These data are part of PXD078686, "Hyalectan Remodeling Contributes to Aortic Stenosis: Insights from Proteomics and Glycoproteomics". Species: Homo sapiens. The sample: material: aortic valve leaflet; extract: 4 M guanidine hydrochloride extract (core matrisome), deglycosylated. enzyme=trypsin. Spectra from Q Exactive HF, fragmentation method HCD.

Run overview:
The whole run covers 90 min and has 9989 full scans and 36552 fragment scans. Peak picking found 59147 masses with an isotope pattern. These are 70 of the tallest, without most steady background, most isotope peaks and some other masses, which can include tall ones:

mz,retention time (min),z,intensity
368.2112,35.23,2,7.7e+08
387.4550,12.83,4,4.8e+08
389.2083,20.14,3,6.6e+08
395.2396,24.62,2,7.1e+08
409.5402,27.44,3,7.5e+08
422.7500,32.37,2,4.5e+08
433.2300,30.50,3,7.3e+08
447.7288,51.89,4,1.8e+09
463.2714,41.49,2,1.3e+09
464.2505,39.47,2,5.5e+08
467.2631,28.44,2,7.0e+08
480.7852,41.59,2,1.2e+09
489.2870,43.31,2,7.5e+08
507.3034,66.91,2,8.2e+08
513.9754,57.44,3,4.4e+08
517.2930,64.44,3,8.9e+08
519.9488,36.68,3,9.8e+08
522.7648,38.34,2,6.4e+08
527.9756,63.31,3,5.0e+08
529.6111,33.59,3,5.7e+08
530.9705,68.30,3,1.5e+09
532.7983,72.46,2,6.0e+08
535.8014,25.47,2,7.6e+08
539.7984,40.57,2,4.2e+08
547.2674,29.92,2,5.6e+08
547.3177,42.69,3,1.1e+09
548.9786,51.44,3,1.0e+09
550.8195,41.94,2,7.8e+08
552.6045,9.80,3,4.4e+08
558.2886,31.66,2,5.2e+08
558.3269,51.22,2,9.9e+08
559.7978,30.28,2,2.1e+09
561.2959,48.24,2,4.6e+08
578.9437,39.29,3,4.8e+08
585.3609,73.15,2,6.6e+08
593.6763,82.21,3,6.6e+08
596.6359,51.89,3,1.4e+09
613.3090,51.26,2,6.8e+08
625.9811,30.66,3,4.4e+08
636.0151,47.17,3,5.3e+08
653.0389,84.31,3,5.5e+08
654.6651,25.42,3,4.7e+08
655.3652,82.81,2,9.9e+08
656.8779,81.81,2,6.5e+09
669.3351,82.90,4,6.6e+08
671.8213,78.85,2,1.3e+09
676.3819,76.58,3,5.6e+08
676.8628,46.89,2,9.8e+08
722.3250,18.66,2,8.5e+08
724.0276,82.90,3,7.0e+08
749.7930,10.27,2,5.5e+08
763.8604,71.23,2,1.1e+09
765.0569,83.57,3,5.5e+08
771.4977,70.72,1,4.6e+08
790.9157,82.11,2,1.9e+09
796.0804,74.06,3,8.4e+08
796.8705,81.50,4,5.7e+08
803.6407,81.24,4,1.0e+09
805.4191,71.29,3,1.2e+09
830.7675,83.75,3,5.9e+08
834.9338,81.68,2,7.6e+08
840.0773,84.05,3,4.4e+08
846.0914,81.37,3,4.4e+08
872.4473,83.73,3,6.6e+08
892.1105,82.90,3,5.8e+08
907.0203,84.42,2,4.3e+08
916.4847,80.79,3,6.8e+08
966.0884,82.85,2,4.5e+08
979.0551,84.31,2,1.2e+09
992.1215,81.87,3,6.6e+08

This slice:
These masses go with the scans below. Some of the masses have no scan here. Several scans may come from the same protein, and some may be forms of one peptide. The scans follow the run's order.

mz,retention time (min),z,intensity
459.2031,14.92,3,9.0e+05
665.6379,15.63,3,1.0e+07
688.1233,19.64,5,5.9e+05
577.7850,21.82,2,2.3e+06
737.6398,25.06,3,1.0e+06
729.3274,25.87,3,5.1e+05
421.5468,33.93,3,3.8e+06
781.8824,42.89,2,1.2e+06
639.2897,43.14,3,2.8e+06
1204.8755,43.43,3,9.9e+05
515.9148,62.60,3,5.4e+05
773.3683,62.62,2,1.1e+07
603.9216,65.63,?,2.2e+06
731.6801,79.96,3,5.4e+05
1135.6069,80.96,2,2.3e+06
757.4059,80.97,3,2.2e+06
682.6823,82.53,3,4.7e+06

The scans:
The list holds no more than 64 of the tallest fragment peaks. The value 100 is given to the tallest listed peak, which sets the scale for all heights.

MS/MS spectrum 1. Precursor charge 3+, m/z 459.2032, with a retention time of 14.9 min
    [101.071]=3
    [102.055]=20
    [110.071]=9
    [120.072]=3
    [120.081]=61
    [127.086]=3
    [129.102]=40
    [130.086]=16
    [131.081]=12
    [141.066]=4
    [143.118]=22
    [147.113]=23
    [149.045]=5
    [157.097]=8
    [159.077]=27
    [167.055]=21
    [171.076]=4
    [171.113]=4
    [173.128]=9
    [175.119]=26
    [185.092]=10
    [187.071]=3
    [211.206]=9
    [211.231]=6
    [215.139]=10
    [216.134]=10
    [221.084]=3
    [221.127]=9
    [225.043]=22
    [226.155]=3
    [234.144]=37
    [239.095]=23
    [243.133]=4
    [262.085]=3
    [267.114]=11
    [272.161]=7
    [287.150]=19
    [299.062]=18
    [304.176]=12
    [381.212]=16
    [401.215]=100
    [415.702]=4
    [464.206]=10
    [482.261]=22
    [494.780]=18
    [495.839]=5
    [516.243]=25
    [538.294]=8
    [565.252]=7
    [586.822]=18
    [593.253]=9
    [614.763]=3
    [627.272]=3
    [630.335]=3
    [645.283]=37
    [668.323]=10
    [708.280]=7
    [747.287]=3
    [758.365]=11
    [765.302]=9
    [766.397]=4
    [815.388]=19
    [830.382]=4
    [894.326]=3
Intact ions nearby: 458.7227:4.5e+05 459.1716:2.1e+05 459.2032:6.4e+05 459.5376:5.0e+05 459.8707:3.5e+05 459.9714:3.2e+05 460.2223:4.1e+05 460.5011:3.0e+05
Putative IDs:
1) FRC(+57.02)EDGETFSK	99%
From: CCN family member 1 (CCN1, O00622)
Annotated peaks:
m/z 102.055: E immonium
m/z 120.081: F immonium
m/z 129.102: y1-H2O
m/z 130.086: y1-NH3
m/z 147.113: y1
m/z 216.134: y2-H2O
m/z 234.144: y2
m/z 287.150: b2-NH3
m/z 304.176: b2
m/z 381.212: y3
m/z 464.206: b3
m/z 482.261: y4
m/z 565.252: a4
m/z 593.253: b4
m/z 614.763: y10++
m/z 668.323: y6
m/z 708.280: b5
m/z 747.287: b6-H2O
m/z 765.302: b6
m/z 894.326: b7
Probably mixed in: TGLEDPER, 2+, precursor 458.72. Ions: b2 159.077, y1 175.119, b3 272.161, y3 401.215, y4 516.243, y5 645.283, y6 758.365, y7 815.388

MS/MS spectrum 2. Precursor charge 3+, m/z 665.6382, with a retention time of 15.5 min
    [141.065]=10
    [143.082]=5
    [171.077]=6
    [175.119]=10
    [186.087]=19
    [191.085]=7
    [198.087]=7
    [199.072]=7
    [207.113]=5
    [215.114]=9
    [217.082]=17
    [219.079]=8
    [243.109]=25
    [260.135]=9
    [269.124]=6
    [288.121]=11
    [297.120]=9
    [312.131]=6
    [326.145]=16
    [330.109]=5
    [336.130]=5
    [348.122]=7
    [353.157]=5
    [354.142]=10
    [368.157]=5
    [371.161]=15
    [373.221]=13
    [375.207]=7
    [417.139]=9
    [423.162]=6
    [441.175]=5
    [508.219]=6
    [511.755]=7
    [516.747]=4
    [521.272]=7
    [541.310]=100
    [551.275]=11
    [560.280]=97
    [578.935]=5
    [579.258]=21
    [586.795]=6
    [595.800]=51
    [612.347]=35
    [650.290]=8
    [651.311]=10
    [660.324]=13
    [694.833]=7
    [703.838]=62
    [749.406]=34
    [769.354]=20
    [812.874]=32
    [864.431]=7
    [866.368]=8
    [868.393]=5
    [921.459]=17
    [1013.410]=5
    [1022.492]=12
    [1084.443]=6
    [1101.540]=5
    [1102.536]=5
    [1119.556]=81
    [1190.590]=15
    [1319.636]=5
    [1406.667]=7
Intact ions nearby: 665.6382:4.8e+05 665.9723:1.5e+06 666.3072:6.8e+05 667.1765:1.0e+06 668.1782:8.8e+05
Putative IDs:
1) GAGGQSMSEAPTGDHAPAPTR	99%
From: Latent-transforming growth factor beta-binding protein 2 (LTBP2, Q14767)
Annotated peaks:
m/z 175.119: y1
m/z 186.087: b3
m/z 191.085: internal SM-CO
m/z 199.072: internal SE-H2O
m/z 215.114: a4
m/z 217.082: internal SE
m/z 219.079: internal SM
m/z 243.109: b4
m/z 288.121: internal SEA
m/z 348.122: internal MSE
m/z 353.157: b5-H2O
m/z 354.142: b5-NH3
m/z 373.221: y3
m/z 375.207: y7++
m/z 441.175: b6-NH3
m/z 508.219: internal PTGDH
m/z 511.755: y10++
m/z 541.310: y5
m/z 551.275: y11-H2O++
m/z 560.280: y11++
m/z 586.795: y12-H2O++
m/z 595.800: y12++
m/z 612.347: y6
m/z 651.311: y13-H2O++
m/z 660.324: y13++
m/z 694.833: y14-H2O++
m/z 703.838: y14++
m/z 749.406: y7
m/z 769.354: y15++
m/z 812.874: y16++
m/z 864.431: y8
m/z 868.393: y17-NH3++
m/z 921.459: y9
m/z 1101.540: y11-H2O
m/z 1102.536: y11-NH3
m/z 1119.556: y11
m/z 1190.590: y12
m/z 1319.636: y13
m/z 1406.667: y14

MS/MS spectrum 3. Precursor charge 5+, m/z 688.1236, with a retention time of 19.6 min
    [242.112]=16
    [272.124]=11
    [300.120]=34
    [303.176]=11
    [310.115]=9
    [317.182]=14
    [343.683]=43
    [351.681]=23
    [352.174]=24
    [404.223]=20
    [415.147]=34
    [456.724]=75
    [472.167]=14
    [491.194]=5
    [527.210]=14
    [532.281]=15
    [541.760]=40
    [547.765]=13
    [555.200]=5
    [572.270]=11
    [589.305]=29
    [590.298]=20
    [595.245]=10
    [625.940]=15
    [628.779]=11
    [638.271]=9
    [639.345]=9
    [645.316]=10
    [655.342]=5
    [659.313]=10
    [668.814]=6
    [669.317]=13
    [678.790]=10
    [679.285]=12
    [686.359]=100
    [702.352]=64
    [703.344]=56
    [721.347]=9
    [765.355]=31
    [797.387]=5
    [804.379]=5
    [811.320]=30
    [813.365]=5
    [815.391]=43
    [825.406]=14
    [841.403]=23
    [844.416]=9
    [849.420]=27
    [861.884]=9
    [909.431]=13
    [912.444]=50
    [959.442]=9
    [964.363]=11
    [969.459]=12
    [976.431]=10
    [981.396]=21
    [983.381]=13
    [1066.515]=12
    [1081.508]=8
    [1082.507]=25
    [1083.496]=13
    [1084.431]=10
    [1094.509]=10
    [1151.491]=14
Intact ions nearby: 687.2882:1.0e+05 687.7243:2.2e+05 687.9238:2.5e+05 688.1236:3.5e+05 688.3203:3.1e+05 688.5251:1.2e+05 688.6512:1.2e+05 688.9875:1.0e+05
Putative IDs:
1) ALDASNVYENIVNYVSEAN(+0.98)ETAEFALNTTDR isolated at M+2	15%
2) ALDASNVYENIVN(+0.98)YVSEANETAEFALNTTDR isolated at M+2	10%
3) ALDASNVYEN(+0.98)IVNYVSEANETAEFALNTTDR isolated at M+2	5%
4) anything else	70%
From: Laminin subunit alpha-4 (LAMA4, Q16363), if the peptide is right
Annotated peaks for the leading candidate:
m/z 351.681: y6-NH3++
m/z 572.270: b6
m/z 702.352: y6-NH3
m/z 1066.515: y9

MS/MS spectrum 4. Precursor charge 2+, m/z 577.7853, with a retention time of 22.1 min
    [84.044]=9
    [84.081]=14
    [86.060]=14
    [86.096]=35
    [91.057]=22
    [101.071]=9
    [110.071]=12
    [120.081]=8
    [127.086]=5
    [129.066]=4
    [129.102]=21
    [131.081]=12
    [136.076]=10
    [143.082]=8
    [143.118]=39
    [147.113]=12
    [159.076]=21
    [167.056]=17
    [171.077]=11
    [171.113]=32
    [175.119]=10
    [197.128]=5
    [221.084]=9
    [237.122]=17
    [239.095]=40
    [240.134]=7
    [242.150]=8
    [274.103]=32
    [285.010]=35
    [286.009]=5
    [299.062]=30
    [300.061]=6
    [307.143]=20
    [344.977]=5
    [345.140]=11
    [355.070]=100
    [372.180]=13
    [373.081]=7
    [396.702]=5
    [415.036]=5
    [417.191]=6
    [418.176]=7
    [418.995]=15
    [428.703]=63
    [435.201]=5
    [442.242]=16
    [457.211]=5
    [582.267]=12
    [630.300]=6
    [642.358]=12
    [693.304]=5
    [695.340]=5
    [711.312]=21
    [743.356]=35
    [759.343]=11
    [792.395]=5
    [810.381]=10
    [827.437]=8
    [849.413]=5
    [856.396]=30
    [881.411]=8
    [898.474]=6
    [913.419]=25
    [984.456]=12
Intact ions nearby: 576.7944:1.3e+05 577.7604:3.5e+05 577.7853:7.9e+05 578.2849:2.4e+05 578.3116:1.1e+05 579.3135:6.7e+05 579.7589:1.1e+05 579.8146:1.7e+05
Putative IDs:
1) GLAGP(+15.99)P(+15.99)GMP(+15.99)GPR	65%
2) anything else	35%
From: Collagen alpha-1(III) chain (COL3A1, P02461), if the peptide is right
Annotated peaks:
m/z 86.096: L/I immonium
m/z 143.118: a2
m/z 171.113: b2
m/z 175.119: y1
m/z 242.150: b3
m/z 307.143: y6-NH3++
m/z 372.180: y7++
m/z 428.703: y8++
m/z 442.242: y4
m/z 457.211: y9++
m/z 630.300: y6
m/z 743.356: y7
m/z 856.396: y8
m/z 913.419: y9
m/z 984.456: y10

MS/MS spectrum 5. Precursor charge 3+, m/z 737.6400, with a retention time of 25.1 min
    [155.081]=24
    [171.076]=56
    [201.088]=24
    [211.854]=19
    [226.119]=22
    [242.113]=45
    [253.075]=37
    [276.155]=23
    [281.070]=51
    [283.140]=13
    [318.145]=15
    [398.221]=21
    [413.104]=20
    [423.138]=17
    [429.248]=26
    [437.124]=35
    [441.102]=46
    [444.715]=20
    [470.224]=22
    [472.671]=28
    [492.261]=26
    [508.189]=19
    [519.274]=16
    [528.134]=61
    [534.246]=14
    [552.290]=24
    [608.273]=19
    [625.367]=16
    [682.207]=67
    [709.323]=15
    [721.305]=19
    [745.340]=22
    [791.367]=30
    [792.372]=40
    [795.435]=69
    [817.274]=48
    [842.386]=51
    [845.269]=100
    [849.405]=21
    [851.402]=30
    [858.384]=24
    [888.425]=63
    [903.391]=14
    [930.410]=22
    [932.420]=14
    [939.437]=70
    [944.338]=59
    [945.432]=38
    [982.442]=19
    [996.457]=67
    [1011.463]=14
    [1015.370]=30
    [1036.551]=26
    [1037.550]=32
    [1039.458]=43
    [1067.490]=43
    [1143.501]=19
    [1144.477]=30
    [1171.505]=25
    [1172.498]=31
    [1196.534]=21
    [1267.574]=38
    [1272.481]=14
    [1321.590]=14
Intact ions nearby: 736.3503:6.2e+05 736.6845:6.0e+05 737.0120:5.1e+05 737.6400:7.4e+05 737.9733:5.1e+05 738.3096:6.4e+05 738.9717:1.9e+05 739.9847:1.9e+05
Putative IDs:
1) C(+39.99)HC(+57.02)SPGYVAEAGPPHC(+57.02)TAKE	75%
2) anything else	25%
From: Latent-transforming growth factor beta-binding protein 2 (LTBP2, Q14767), if the peptide is right
Annotated peaks:
m/z 155.081: internal PG
m/z 201.088: internal AE
m/z 226.119: internal AGP
m/z 242.113: internal SPG
m/z 253.075: a2
m/z 276.155: y2
m/z 281.070: b2
m/z 318.145: internal PGY
m/z 413.104: a3
m/z 423.138: b7++
m/z 441.102: b3
m/z 470.224: y8++
m/z 472.671: b8++
m/z 508.189: b9++
m/z 528.134: b4
m/z 534.246: y10++
m/z 608.273: y5
m/z 682.207: b6
m/z 745.340: y6
m/z 817.274: a7
m/z 842.386: y7
m/z 845.269: b7
m/z 939.437: y8
m/z 944.338: b8
m/z 996.457: y9
m/z 1015.370: b9
m/z 1067.490: y10
m/z 1196.534: y11
m/z 1267.574: y12
m/z 1272.481: b12

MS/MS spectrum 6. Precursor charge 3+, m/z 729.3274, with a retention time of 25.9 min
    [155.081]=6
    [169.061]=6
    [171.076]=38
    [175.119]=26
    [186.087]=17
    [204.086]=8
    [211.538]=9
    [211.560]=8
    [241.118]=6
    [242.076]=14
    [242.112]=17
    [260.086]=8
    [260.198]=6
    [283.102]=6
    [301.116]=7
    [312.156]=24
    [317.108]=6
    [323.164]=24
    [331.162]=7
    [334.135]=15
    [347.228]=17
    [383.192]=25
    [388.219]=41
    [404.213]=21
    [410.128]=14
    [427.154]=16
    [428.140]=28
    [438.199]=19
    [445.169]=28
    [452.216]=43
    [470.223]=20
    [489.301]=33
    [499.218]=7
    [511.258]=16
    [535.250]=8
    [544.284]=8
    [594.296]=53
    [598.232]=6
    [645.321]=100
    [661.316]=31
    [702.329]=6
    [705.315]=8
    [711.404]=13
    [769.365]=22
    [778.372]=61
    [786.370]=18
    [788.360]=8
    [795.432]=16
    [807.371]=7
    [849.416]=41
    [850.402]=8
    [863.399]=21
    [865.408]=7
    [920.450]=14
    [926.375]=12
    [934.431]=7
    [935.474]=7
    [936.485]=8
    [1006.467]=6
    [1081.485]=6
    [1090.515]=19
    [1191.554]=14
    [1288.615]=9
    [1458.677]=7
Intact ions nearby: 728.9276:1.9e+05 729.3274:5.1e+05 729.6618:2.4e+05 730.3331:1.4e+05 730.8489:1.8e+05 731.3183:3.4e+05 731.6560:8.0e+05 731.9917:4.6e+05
Putative IDs:
1) GSDGQP(+15.99)GP(+15.99)P(+15.99)GPP(+15.99)GTAGFP(+15.99)GSP(+15.99)GAK	70%
2) anything else	30%
From: Collagen alpha-1(III) chain (COL3A1, P02461), if the peptide is right
Annotated peaks:
m/z 242.076: b3-H2O
m/z 242.112: internal P(+15.99)GA
m/z 260.086: b3
m/z 301.116: internal DGQ
m/z 317.108: b4
m/z 323.164: y7++
m/z 388.219: y4
m/z 427.154: b5-H2O
m/z 428.140: b5-NH3
m/z 438.199: internal P(+15.99)GPP(+15.99)G
m/z 445.169: b5
m/z 452.216: y10-NH3++
m/z 499.218: internal P(+15.99)GSP(+15.99)GA
m/z 511.258: y11++
m/z 645.321: y7
m/z 786.370: y17++
m/z 849.416: y9
m/z 920.450: y10
m/z 1191.554: y13
m/z 1288.615: y14
m/z 1458.677: y16

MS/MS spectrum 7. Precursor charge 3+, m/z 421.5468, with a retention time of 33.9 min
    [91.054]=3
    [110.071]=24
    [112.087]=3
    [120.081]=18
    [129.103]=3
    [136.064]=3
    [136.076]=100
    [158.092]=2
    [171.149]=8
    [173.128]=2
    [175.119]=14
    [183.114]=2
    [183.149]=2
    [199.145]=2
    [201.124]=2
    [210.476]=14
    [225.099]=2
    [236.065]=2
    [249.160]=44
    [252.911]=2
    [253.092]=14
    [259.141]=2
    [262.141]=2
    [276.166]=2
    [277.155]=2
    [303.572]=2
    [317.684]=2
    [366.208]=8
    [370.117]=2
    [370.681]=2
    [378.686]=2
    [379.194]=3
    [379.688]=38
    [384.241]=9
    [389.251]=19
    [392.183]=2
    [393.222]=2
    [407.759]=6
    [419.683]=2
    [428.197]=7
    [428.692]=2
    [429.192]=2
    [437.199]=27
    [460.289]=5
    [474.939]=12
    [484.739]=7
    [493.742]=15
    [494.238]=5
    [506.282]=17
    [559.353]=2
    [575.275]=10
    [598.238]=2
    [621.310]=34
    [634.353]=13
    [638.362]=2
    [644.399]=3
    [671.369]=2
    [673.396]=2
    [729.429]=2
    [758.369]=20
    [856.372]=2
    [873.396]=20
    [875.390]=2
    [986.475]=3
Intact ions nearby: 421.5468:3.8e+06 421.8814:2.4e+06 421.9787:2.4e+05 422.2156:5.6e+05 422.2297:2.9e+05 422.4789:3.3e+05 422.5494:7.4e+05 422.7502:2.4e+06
Putative IDs:
1) LYLSYFN(+0.98)WR	30%
2) anything else	70%
From: 4-galactosyl-N-acetylglucosaminide 3-alpha-L-fucosyltransferase 9 (FUT9, Q9Y231), if the peptide is right
Annotated peaks:
m/z 112.087: R-NH3 immonium
m/z 120.081: F immonium
m/z 136.076: Y immonium
m/z 158.092: y1-NH3
m/z 173.128: internal LS-CO
m/z 175.119: y1
m/z 183.114: internal LS-H2O
m/z 201.124: internal LS
m/z 249.160: a2
m/z 259.141: b2-H2O
m/z 277.155: b2
m/z 428.197: y6-H2O++
m/z 437.199: y6++
m/z 484.739: y7-H2O++
m/z 493.742: y7++
m/z 575.275: y8++
m/z 856.372: y6-NH3
m/z 873.396: y6
m/z 986.475: y7

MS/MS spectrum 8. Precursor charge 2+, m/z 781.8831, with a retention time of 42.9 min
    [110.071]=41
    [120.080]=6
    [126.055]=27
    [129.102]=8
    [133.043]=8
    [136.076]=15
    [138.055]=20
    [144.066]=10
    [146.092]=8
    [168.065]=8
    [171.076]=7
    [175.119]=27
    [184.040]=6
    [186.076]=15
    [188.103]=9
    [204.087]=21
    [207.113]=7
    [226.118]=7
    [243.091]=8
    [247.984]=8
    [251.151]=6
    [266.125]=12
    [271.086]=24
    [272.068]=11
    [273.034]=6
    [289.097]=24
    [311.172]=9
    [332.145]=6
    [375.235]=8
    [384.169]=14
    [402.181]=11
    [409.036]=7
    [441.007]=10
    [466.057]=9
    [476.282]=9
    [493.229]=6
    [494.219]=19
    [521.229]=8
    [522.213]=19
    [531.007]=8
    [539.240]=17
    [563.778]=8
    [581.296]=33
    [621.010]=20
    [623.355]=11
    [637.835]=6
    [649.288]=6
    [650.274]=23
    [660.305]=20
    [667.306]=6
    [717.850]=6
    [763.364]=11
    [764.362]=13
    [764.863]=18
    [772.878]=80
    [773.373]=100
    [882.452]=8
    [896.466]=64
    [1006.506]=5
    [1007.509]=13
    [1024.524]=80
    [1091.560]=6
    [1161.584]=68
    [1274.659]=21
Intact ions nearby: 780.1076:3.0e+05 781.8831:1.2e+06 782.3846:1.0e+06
Putative IDs:
1) QC(+57.02)IHQLC(+57.02)FTSLR	99%
From: Microfibrillar-associated protein 5 (MFAP5, Q13361)
Annotated peaks:
m/z 110.071: H immonium
m/z 120.080: F immonium
m/z 133.043: C(cam) immonium
m/z 175.119: y1
m/z 251.151: internal IH
m/z 266.125: internal HQ
m/z 271.086: b2-H2O
m/z 272.068: b2-NH3
m/z 289.097: b2
m/z 375.235: y3
m/z 384.169: b3-H2O
m/z 402.181: b3
m/z 476.282: y4
m/z 521.229: b4-H2O
m/z 522.213: b4-NH3
m/z 539.240: b4
m/z 581.296: y9++
m/z 623.355: y5
m/z 637.835: y10++
m/z 649.288: b5-H2O
m/z 650.274: b5-NH3
m/z 717.850: y11++
m/z 763.364: b6-NH3
m/z 772.878: prec-H2O++
m/z 773.373: prec-NH3++
m/z 896.466: y7
m/z 1006.506: y8-H2O
m/z 1024.524: y8
m/z 1161.584: y9
m/z 1274.659: y10

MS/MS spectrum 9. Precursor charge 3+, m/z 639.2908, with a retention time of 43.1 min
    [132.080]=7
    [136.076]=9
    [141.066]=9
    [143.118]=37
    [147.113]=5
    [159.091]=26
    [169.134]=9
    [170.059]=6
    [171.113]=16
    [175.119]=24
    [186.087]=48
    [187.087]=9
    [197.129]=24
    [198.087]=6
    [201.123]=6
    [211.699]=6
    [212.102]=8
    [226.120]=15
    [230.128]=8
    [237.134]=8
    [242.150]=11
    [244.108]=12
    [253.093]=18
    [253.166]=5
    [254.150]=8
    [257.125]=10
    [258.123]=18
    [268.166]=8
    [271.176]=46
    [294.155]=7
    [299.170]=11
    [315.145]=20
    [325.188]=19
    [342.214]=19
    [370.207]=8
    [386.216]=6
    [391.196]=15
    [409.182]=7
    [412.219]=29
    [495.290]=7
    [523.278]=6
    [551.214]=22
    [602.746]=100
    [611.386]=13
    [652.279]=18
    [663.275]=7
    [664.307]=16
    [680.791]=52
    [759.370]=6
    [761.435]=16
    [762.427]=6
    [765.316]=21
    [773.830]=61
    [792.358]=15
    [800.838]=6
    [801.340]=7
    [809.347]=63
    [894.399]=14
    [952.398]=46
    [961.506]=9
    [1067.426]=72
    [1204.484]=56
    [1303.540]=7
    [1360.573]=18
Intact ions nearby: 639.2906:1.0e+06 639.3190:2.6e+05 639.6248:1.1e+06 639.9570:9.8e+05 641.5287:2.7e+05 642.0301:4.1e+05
Putative IDs:
1) GAGLAWGVHDC(+57.02)QLC(+57.02)SER	99%
From: Latent-transforming growth factor beta-binding protein 4 (LTBP4, Q8N2S1)
Annotated peaks:
m/z 143.118: internal GL-CO
m/z 159.091: W immonium
m/z 171.113: internal GL
m/z 175.119: y1
m/z 186.087: b3
m/z 230.128: internal AW-CO
m/z 237.134: internal VH
m/z 242.150: internal QL
m/z 244.108: internal WG
m/z 253.093: internal HD
m/z 258.123: internal AW
m/z 271.176: a4
m/z 294.155: internal GVH
m/z 299.170: b4
m/z 315.145: internal AWG
m/z 342.214: a5
m/z 370.207: b5
m/z 391.196: y3
m/z 409.182: internal GVHD
m/z 602.746: y9++
m/z 652.279: y10++
m/z 664.307: y5
m/z 680.791: y11++
m/z 765.316: y12-NH3++
m/z 773.830: y12++
m/z 792.358: y6
m/z 800.838: y13-NH3++
m/z 801.340: y13-NH3++ isotope
m/z 809.347: y13++
m/z 894.399: y15++
m/z 952.398: y7
m/z 1067.426: y8
m/z 1204.484: y9
m/z 1303.540: y10
m/z 1360.573: y11

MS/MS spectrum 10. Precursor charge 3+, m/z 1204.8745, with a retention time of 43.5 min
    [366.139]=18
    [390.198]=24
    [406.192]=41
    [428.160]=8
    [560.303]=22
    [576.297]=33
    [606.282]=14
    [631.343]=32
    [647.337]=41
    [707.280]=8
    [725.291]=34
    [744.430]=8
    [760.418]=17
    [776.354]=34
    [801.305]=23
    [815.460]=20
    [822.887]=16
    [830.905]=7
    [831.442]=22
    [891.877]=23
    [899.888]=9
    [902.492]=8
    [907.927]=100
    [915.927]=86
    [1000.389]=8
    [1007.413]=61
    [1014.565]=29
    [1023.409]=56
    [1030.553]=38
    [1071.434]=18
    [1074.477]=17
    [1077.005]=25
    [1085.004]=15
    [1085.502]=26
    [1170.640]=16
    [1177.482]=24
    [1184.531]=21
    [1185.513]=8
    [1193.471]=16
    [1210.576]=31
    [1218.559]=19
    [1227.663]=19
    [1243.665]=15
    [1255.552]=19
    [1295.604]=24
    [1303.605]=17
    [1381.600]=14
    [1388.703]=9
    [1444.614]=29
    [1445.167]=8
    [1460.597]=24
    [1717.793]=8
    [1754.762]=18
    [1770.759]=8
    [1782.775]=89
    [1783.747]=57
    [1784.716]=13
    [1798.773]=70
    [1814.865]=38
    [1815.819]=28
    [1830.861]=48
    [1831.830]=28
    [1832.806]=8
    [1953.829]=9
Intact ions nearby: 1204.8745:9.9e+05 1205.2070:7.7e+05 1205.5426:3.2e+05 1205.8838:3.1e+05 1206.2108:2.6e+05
Putative IDs:
1) GSEGSP(+15.99)GHPGQP(+15.99)GPP(+15.99)GPP(+15.99)GAP(+15.99)GP(+15.99)C(+57.02)C(+57.02)GGVGAAAIAGIGGEK	15%
2) GSEGSP(+15.99)GHPGQP(+15.99)GP(+15.99)P(+15.99)GPP(+15.99)GAP(+15.99)GPC(+57.02)C(+57.02)GGVGAAAIAGIGGEK	10%
3) GSEGSP(+15.99)GHP(+15.99)GQP(+15.99)GPP(+15.99)GPPGAP(+15.99)GP(+15.99)C(+57.02)C(+57.02)GGVGAAAIAGIGGEK	5%
4) anything else	70%
From: Collagen alpha-1(III) chain (COL3A1, P02461), if the peptide is right
Annotated peaks for the leading candidate:
m/z 390.198: y4
m/z 560.303: y6
m/z 631.343: y7
m/z 707.280: b8-H2O
m/z 725.291: b8
m/z 744.430: y8
m/z 815.460: y9
m/z 830.905: y18++
m/z 891.877: b20++
m/z 915.927: y20++
m/z 1007.413: b11
m/z 1014.565: y12
m/z 1085.004: y24++
m/z 1085.502: y24++ isotope
m/z 1170.640: y14
m/z 1177.482: b13
m/z 1193.471: b25++
m/z 1218.559: y27++
m/z 1227.663: y15
m/z 1303.605: y29++
m/z 1444.614: b16
m/z 1717.793: y19
m/z 1754.762: a20
m/z 1782.775: b20
m/z 1830.861: y20

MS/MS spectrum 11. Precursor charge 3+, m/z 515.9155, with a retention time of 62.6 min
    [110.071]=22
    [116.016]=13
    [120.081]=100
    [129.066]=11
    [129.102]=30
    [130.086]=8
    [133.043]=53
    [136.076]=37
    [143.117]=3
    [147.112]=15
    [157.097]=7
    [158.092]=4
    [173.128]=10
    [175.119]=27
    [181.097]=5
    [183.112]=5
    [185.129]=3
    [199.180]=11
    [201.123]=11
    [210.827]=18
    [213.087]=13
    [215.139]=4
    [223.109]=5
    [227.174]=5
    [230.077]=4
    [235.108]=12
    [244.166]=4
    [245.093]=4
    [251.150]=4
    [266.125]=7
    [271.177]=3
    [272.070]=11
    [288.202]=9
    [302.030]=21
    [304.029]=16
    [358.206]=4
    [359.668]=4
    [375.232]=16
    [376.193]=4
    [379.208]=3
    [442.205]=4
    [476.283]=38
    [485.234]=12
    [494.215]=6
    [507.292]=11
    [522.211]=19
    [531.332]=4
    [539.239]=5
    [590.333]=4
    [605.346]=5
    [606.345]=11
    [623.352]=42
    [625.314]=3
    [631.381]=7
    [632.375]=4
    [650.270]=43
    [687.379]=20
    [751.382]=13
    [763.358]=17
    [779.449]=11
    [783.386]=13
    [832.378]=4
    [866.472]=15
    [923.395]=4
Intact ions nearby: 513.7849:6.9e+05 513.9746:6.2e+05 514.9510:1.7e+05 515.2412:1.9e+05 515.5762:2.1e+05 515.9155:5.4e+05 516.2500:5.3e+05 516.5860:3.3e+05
Relative to scan 8, this peptide measures about 17.03 Da lighter. The peaks in common include scan 8's y1, y3, y4 and y5. Shifted by that mass: that scan's b2 to 272.070, b4 to 522.211.
Putative IDs:
1) (-17.03)-QC(+57.02)IHQLC(+57.02)FTSLR	99%
From: Microfibrillar-associated protein 5 (MFAP5, Q13361)
Annotated peaks:
m/z 110.071: H immonium
m/z 120.081: F immonium
m/z 133.043: C(cam) immonium
m/z 158.092: y1-NH3
m/z 173.128: internal SL-CO
m/z 175.119: y1
m/z 183.112: internal SL-H2O
m/z 201.123: internal SL
m/z 251.150: internal IH
m/z 266.125: internal HQ
m/z 271.177: y2-NH3
m/z 272.070: b2
m/z 288.202: y2
m/z 358.206: y3-NH3
m/z 375.232: y3
m/z 379.208: internal IHQ
m/z 476.283: y4
m/z 494.215: a4
m/z 522.211: b4
m/z 539.239: internal C(+57.02)IHQ
m/z 605.346: y5-H2O
m/z 623.352: y5
m/z 650.270: b5
m/z 763.358: b6
m/z 783.386: y6
m/z 923.395: b7

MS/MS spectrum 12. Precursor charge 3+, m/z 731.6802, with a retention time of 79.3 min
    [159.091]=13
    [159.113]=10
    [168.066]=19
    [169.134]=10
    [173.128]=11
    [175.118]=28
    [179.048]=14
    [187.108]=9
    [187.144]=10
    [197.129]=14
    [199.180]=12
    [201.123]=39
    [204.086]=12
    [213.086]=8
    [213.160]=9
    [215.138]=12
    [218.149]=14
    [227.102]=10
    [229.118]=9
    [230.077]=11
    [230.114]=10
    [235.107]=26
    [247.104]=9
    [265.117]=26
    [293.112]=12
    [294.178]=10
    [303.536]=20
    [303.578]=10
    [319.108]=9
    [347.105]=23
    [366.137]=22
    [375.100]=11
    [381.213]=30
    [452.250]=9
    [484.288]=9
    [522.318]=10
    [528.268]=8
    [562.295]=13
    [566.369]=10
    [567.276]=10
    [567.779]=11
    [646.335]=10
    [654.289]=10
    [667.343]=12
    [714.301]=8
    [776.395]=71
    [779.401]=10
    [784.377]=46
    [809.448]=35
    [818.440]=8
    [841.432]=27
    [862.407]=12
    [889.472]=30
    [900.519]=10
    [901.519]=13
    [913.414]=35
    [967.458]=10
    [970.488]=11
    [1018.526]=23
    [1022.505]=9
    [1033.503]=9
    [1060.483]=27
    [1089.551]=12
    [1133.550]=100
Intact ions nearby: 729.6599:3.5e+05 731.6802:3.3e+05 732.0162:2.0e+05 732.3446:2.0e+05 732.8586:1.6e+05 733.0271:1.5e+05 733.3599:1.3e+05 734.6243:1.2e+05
Putative IDs:
1) YELRVDLEDFEN(+0.98)NTAYAK isolated at M+2	85%
2) anything else	15%
From: Microfibril-associated glycoprotein 4 (MFAP4, P55083)
Annotated peaks:
m/z 201.123: y2-NH3
m/z 218.149: y2
m/z 265.117: a2
m/z 293.112: b2
m/z 381.213: y3
m/z 452.250: y4
m/z 484.288: internal LRVD
m/z 562.295: b4
m/z 567.276: b9++
m/z 567.779: b9++ isotope
m/z 667.343: y6
m/z 776.395: b6
m/z 889.472: b7
m/z 1018.526: b8
m/z 1133.550: b9

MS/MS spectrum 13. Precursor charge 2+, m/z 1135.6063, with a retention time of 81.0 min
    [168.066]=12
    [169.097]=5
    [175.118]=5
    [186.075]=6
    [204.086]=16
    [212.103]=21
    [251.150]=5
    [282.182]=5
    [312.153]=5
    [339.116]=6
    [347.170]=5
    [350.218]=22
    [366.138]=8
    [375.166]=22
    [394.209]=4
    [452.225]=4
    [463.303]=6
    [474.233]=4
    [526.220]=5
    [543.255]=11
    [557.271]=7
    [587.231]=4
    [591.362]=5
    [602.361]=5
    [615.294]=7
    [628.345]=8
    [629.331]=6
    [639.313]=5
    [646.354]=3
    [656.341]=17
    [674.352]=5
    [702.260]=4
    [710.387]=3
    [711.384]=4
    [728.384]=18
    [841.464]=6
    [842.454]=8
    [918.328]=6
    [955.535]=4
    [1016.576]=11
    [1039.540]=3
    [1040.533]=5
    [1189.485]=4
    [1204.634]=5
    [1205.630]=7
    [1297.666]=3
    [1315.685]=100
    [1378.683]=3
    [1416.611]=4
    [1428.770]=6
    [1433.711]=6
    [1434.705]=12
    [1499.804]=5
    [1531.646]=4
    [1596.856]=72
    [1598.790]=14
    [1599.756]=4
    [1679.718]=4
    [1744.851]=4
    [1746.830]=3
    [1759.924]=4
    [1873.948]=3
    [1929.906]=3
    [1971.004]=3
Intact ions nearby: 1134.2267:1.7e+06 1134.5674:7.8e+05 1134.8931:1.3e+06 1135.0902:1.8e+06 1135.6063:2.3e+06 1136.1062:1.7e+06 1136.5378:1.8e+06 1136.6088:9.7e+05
Putative IDs:
1) VSLPNYPAIPSDATLEVQSLR	99%
From: Aggrecan core protein (ACAN, P16112)
Annotated peaks:
m/z 169.097: b2-H2O
m/z 175.118: y1
m/z 212.103: internal PN
m/z 282.182: b3-H2O
m/z 375.166: internal PNY
m/z 543.255: internal PNYPA
m/z 602.361: y5
m/z 646.354: a6
m/z 656.341: b6-H2O
m/z 674.352: b6
m/z 955.535: b9
m/z 1016.576: y9
m/z 1297.666: y12-H2O
m/z 1315.685: y12
m/z 1428.770: y13
m/z 1499.804: y14
m/z 1596.856: y15
m/z 1759.924: y16
m/z 1873.948: y17
m/z 1971.004: y18

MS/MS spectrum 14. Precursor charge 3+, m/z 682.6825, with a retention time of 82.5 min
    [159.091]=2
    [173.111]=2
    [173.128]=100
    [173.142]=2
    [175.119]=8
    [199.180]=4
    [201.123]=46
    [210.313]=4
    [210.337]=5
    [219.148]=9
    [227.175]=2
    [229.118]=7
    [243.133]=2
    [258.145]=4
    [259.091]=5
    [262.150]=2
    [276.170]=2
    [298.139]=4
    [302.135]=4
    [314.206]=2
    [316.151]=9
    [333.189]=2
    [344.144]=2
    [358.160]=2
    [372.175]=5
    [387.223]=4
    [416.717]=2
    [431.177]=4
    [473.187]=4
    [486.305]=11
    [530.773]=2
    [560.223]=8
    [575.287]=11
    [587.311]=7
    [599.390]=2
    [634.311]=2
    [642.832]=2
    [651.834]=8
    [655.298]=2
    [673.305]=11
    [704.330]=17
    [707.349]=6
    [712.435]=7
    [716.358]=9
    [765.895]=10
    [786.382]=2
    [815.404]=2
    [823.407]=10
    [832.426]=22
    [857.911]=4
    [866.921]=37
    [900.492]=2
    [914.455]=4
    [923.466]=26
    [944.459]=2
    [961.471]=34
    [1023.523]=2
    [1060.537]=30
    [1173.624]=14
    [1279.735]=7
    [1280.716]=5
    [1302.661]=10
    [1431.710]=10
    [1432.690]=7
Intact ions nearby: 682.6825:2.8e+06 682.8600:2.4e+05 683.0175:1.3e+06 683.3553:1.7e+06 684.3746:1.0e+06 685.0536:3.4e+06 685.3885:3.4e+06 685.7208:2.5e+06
Putative IDs:
1) SLLSDVEELVEKENQASR	99%
From: Laminin subunit alpha-4 (LAMA4, Q16363)
Annotated peaks:
m/z 173.128: a2
m/z 175.119: y1
m/z 199.180: internal LL-CO
m/z 201.123: b2
m/z 227.175: internal LL
m/z 229.118: internal VE
m/z 243.133: internal EL
m/z 258.145: internal EK
m/z 259.091: internal EE
m/z 262.150: y2
m/z 298.139: internal LSD-H2O
m/z 302.135: internal SDV
m/z 314.206: b3
m/z 316.151: internal LSD
m/z 333.189: y3
m/z 344.144: internal DVE
m/z 358.160: internal VEE
m/z 372.175: internal EEL
m/z 416.717: y7++
m/z 431.177: internal SDVE
m/z 473.187: internal DVEE
m/z 530.773: y9++
m/z 575.287: y5
m/z 587.311: y10++
m/z 642.832: y11-H2O++
m/z 651.834: y11++
m/z 704.330: y6
m/z 707.349: y12-H2O++
m/z 716.358: y12++
m/z 765.895: y13++
m/z 815.404: y7-NH3
m/z 823.407: y14++
m/z 832.426: y7
m/z 857.911: y15-H2O++
m/z 866.921: y15++
m/z 914.455: y16-H2O++
m/z 923.466: y16++
m/z 961.471: y8
m/z 1023.523: prec++
m/z 1060.537: y9
m/z 1173.624: y10
m/z 1302.661: y11
m/z 1431.710: y12

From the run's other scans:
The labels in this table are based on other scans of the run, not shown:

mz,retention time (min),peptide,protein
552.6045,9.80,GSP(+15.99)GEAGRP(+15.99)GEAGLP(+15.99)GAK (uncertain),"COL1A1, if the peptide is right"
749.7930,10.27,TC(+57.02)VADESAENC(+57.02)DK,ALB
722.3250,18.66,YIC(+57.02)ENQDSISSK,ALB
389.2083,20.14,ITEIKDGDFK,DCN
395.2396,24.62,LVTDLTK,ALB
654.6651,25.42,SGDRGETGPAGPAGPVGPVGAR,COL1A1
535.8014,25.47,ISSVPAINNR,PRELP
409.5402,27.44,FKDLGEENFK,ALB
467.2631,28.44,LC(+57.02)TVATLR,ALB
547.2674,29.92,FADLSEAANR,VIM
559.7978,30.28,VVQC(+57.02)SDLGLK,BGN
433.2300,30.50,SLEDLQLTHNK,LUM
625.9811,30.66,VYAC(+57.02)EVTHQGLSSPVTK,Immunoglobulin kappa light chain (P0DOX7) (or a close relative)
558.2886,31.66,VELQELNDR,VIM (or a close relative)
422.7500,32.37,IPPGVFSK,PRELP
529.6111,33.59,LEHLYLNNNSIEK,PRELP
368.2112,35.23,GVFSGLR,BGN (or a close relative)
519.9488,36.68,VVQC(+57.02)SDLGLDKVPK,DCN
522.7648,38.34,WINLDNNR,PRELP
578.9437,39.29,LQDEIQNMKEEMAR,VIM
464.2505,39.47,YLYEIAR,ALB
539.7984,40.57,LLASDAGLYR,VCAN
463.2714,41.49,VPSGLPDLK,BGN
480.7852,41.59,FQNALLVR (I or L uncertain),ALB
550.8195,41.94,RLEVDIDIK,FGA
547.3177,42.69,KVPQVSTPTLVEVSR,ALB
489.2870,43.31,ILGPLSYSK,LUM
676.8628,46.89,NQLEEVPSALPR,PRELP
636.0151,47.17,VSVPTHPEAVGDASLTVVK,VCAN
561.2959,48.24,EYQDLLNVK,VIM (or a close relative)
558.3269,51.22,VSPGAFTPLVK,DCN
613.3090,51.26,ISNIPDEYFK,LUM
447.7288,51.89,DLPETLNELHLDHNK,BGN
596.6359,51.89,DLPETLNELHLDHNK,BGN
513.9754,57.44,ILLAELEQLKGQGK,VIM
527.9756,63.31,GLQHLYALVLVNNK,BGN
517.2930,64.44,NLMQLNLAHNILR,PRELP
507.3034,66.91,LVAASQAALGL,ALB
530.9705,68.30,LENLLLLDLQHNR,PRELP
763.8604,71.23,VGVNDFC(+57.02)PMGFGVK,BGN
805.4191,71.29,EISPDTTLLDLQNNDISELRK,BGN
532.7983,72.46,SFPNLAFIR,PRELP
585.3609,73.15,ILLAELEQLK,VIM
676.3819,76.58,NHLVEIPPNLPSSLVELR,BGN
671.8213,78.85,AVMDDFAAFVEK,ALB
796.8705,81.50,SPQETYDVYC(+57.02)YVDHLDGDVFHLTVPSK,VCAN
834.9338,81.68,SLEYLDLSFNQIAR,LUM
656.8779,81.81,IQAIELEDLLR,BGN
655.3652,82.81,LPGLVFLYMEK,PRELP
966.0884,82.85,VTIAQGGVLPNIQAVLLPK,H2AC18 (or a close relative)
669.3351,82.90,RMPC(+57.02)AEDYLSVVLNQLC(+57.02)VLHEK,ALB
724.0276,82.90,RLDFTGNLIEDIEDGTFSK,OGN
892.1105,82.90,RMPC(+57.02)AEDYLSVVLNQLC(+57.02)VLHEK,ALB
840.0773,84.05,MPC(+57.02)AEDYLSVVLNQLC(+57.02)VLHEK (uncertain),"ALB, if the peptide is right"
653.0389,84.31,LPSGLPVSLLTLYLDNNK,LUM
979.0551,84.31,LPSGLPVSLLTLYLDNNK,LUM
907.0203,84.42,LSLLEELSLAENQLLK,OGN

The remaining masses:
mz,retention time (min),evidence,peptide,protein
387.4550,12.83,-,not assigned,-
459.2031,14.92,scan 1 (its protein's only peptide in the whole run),FRC(+57.02)EDGETFSK,CCN1 (rests on one peptide)
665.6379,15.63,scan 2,GAGGQSMSEAPTGDHAPAPTR,LTBP2
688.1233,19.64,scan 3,ALDASNVYENIVNYVSEAN(+0.98)ETAEFALNTTDR isolated at M+2 (only a guess),"LAMA4, if the peptide is right"
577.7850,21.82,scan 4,GLAGP(+15.99)P(+15.99)GMP(+15.99)GPR (uncertain),"COL3A1, if the peptide is right"
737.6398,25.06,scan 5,C(+39.99)HC(+57.02)SPGYVAEAGPPHC(+57.02)TAKE (uncertain),"LTBP2, if the peptide is right"
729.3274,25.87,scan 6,GSDGQP(+15.99)GP(+15.99)P(+15.99)GPP(+15.99)GTAGFP(+15.99)GSP(+15.99)GAK (uncertain),"COL3A1, if the peptide is right"
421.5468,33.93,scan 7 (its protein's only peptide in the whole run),LYLSYFN(+0.98)WR (only a guess),"FUT9, if the peptide is right (rests on one peptide)"
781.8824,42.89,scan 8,QC(+57.02)IHQLC(+57.02)FTSLR,MFAP5
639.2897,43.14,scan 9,GAGLAWGVHDC(+57.02)QLC(+57.02)SER,LTBP4
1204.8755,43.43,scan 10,GSEGSP(+15.99)GHPGQP(+15.99)GPP(+15.99)GPP(+15.99)GAP(+15.99)GP(+15.99)C(+57.02)C(+57.02)GGVGAAAIAGIGGEK (only a guess),"COL3A1, if the peptide is right"
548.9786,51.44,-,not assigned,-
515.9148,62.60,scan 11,(-17.03)-QC(+57.02)IHQLC(+57.02)FTSLR,MFAP5
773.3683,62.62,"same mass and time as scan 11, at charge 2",(-17.03)-QC(+57.02)IHQLC(+57.02)FTSLR,MFAP5
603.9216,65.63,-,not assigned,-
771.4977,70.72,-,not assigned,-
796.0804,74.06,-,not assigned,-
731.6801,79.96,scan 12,YELRVDLEDFEN(+0.98)NTAYAK isolated at M+2,MFAP4
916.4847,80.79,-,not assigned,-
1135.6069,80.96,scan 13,VSLPNYPAIPSDATLEVQSLR,ACAN
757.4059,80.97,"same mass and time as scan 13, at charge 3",VSLPNYPAIPSDATLEVQSLR,ACAN
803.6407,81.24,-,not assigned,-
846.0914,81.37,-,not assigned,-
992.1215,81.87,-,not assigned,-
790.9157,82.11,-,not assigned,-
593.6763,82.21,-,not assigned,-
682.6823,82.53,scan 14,SLLSDVEELVEKENQASR,LAMA4
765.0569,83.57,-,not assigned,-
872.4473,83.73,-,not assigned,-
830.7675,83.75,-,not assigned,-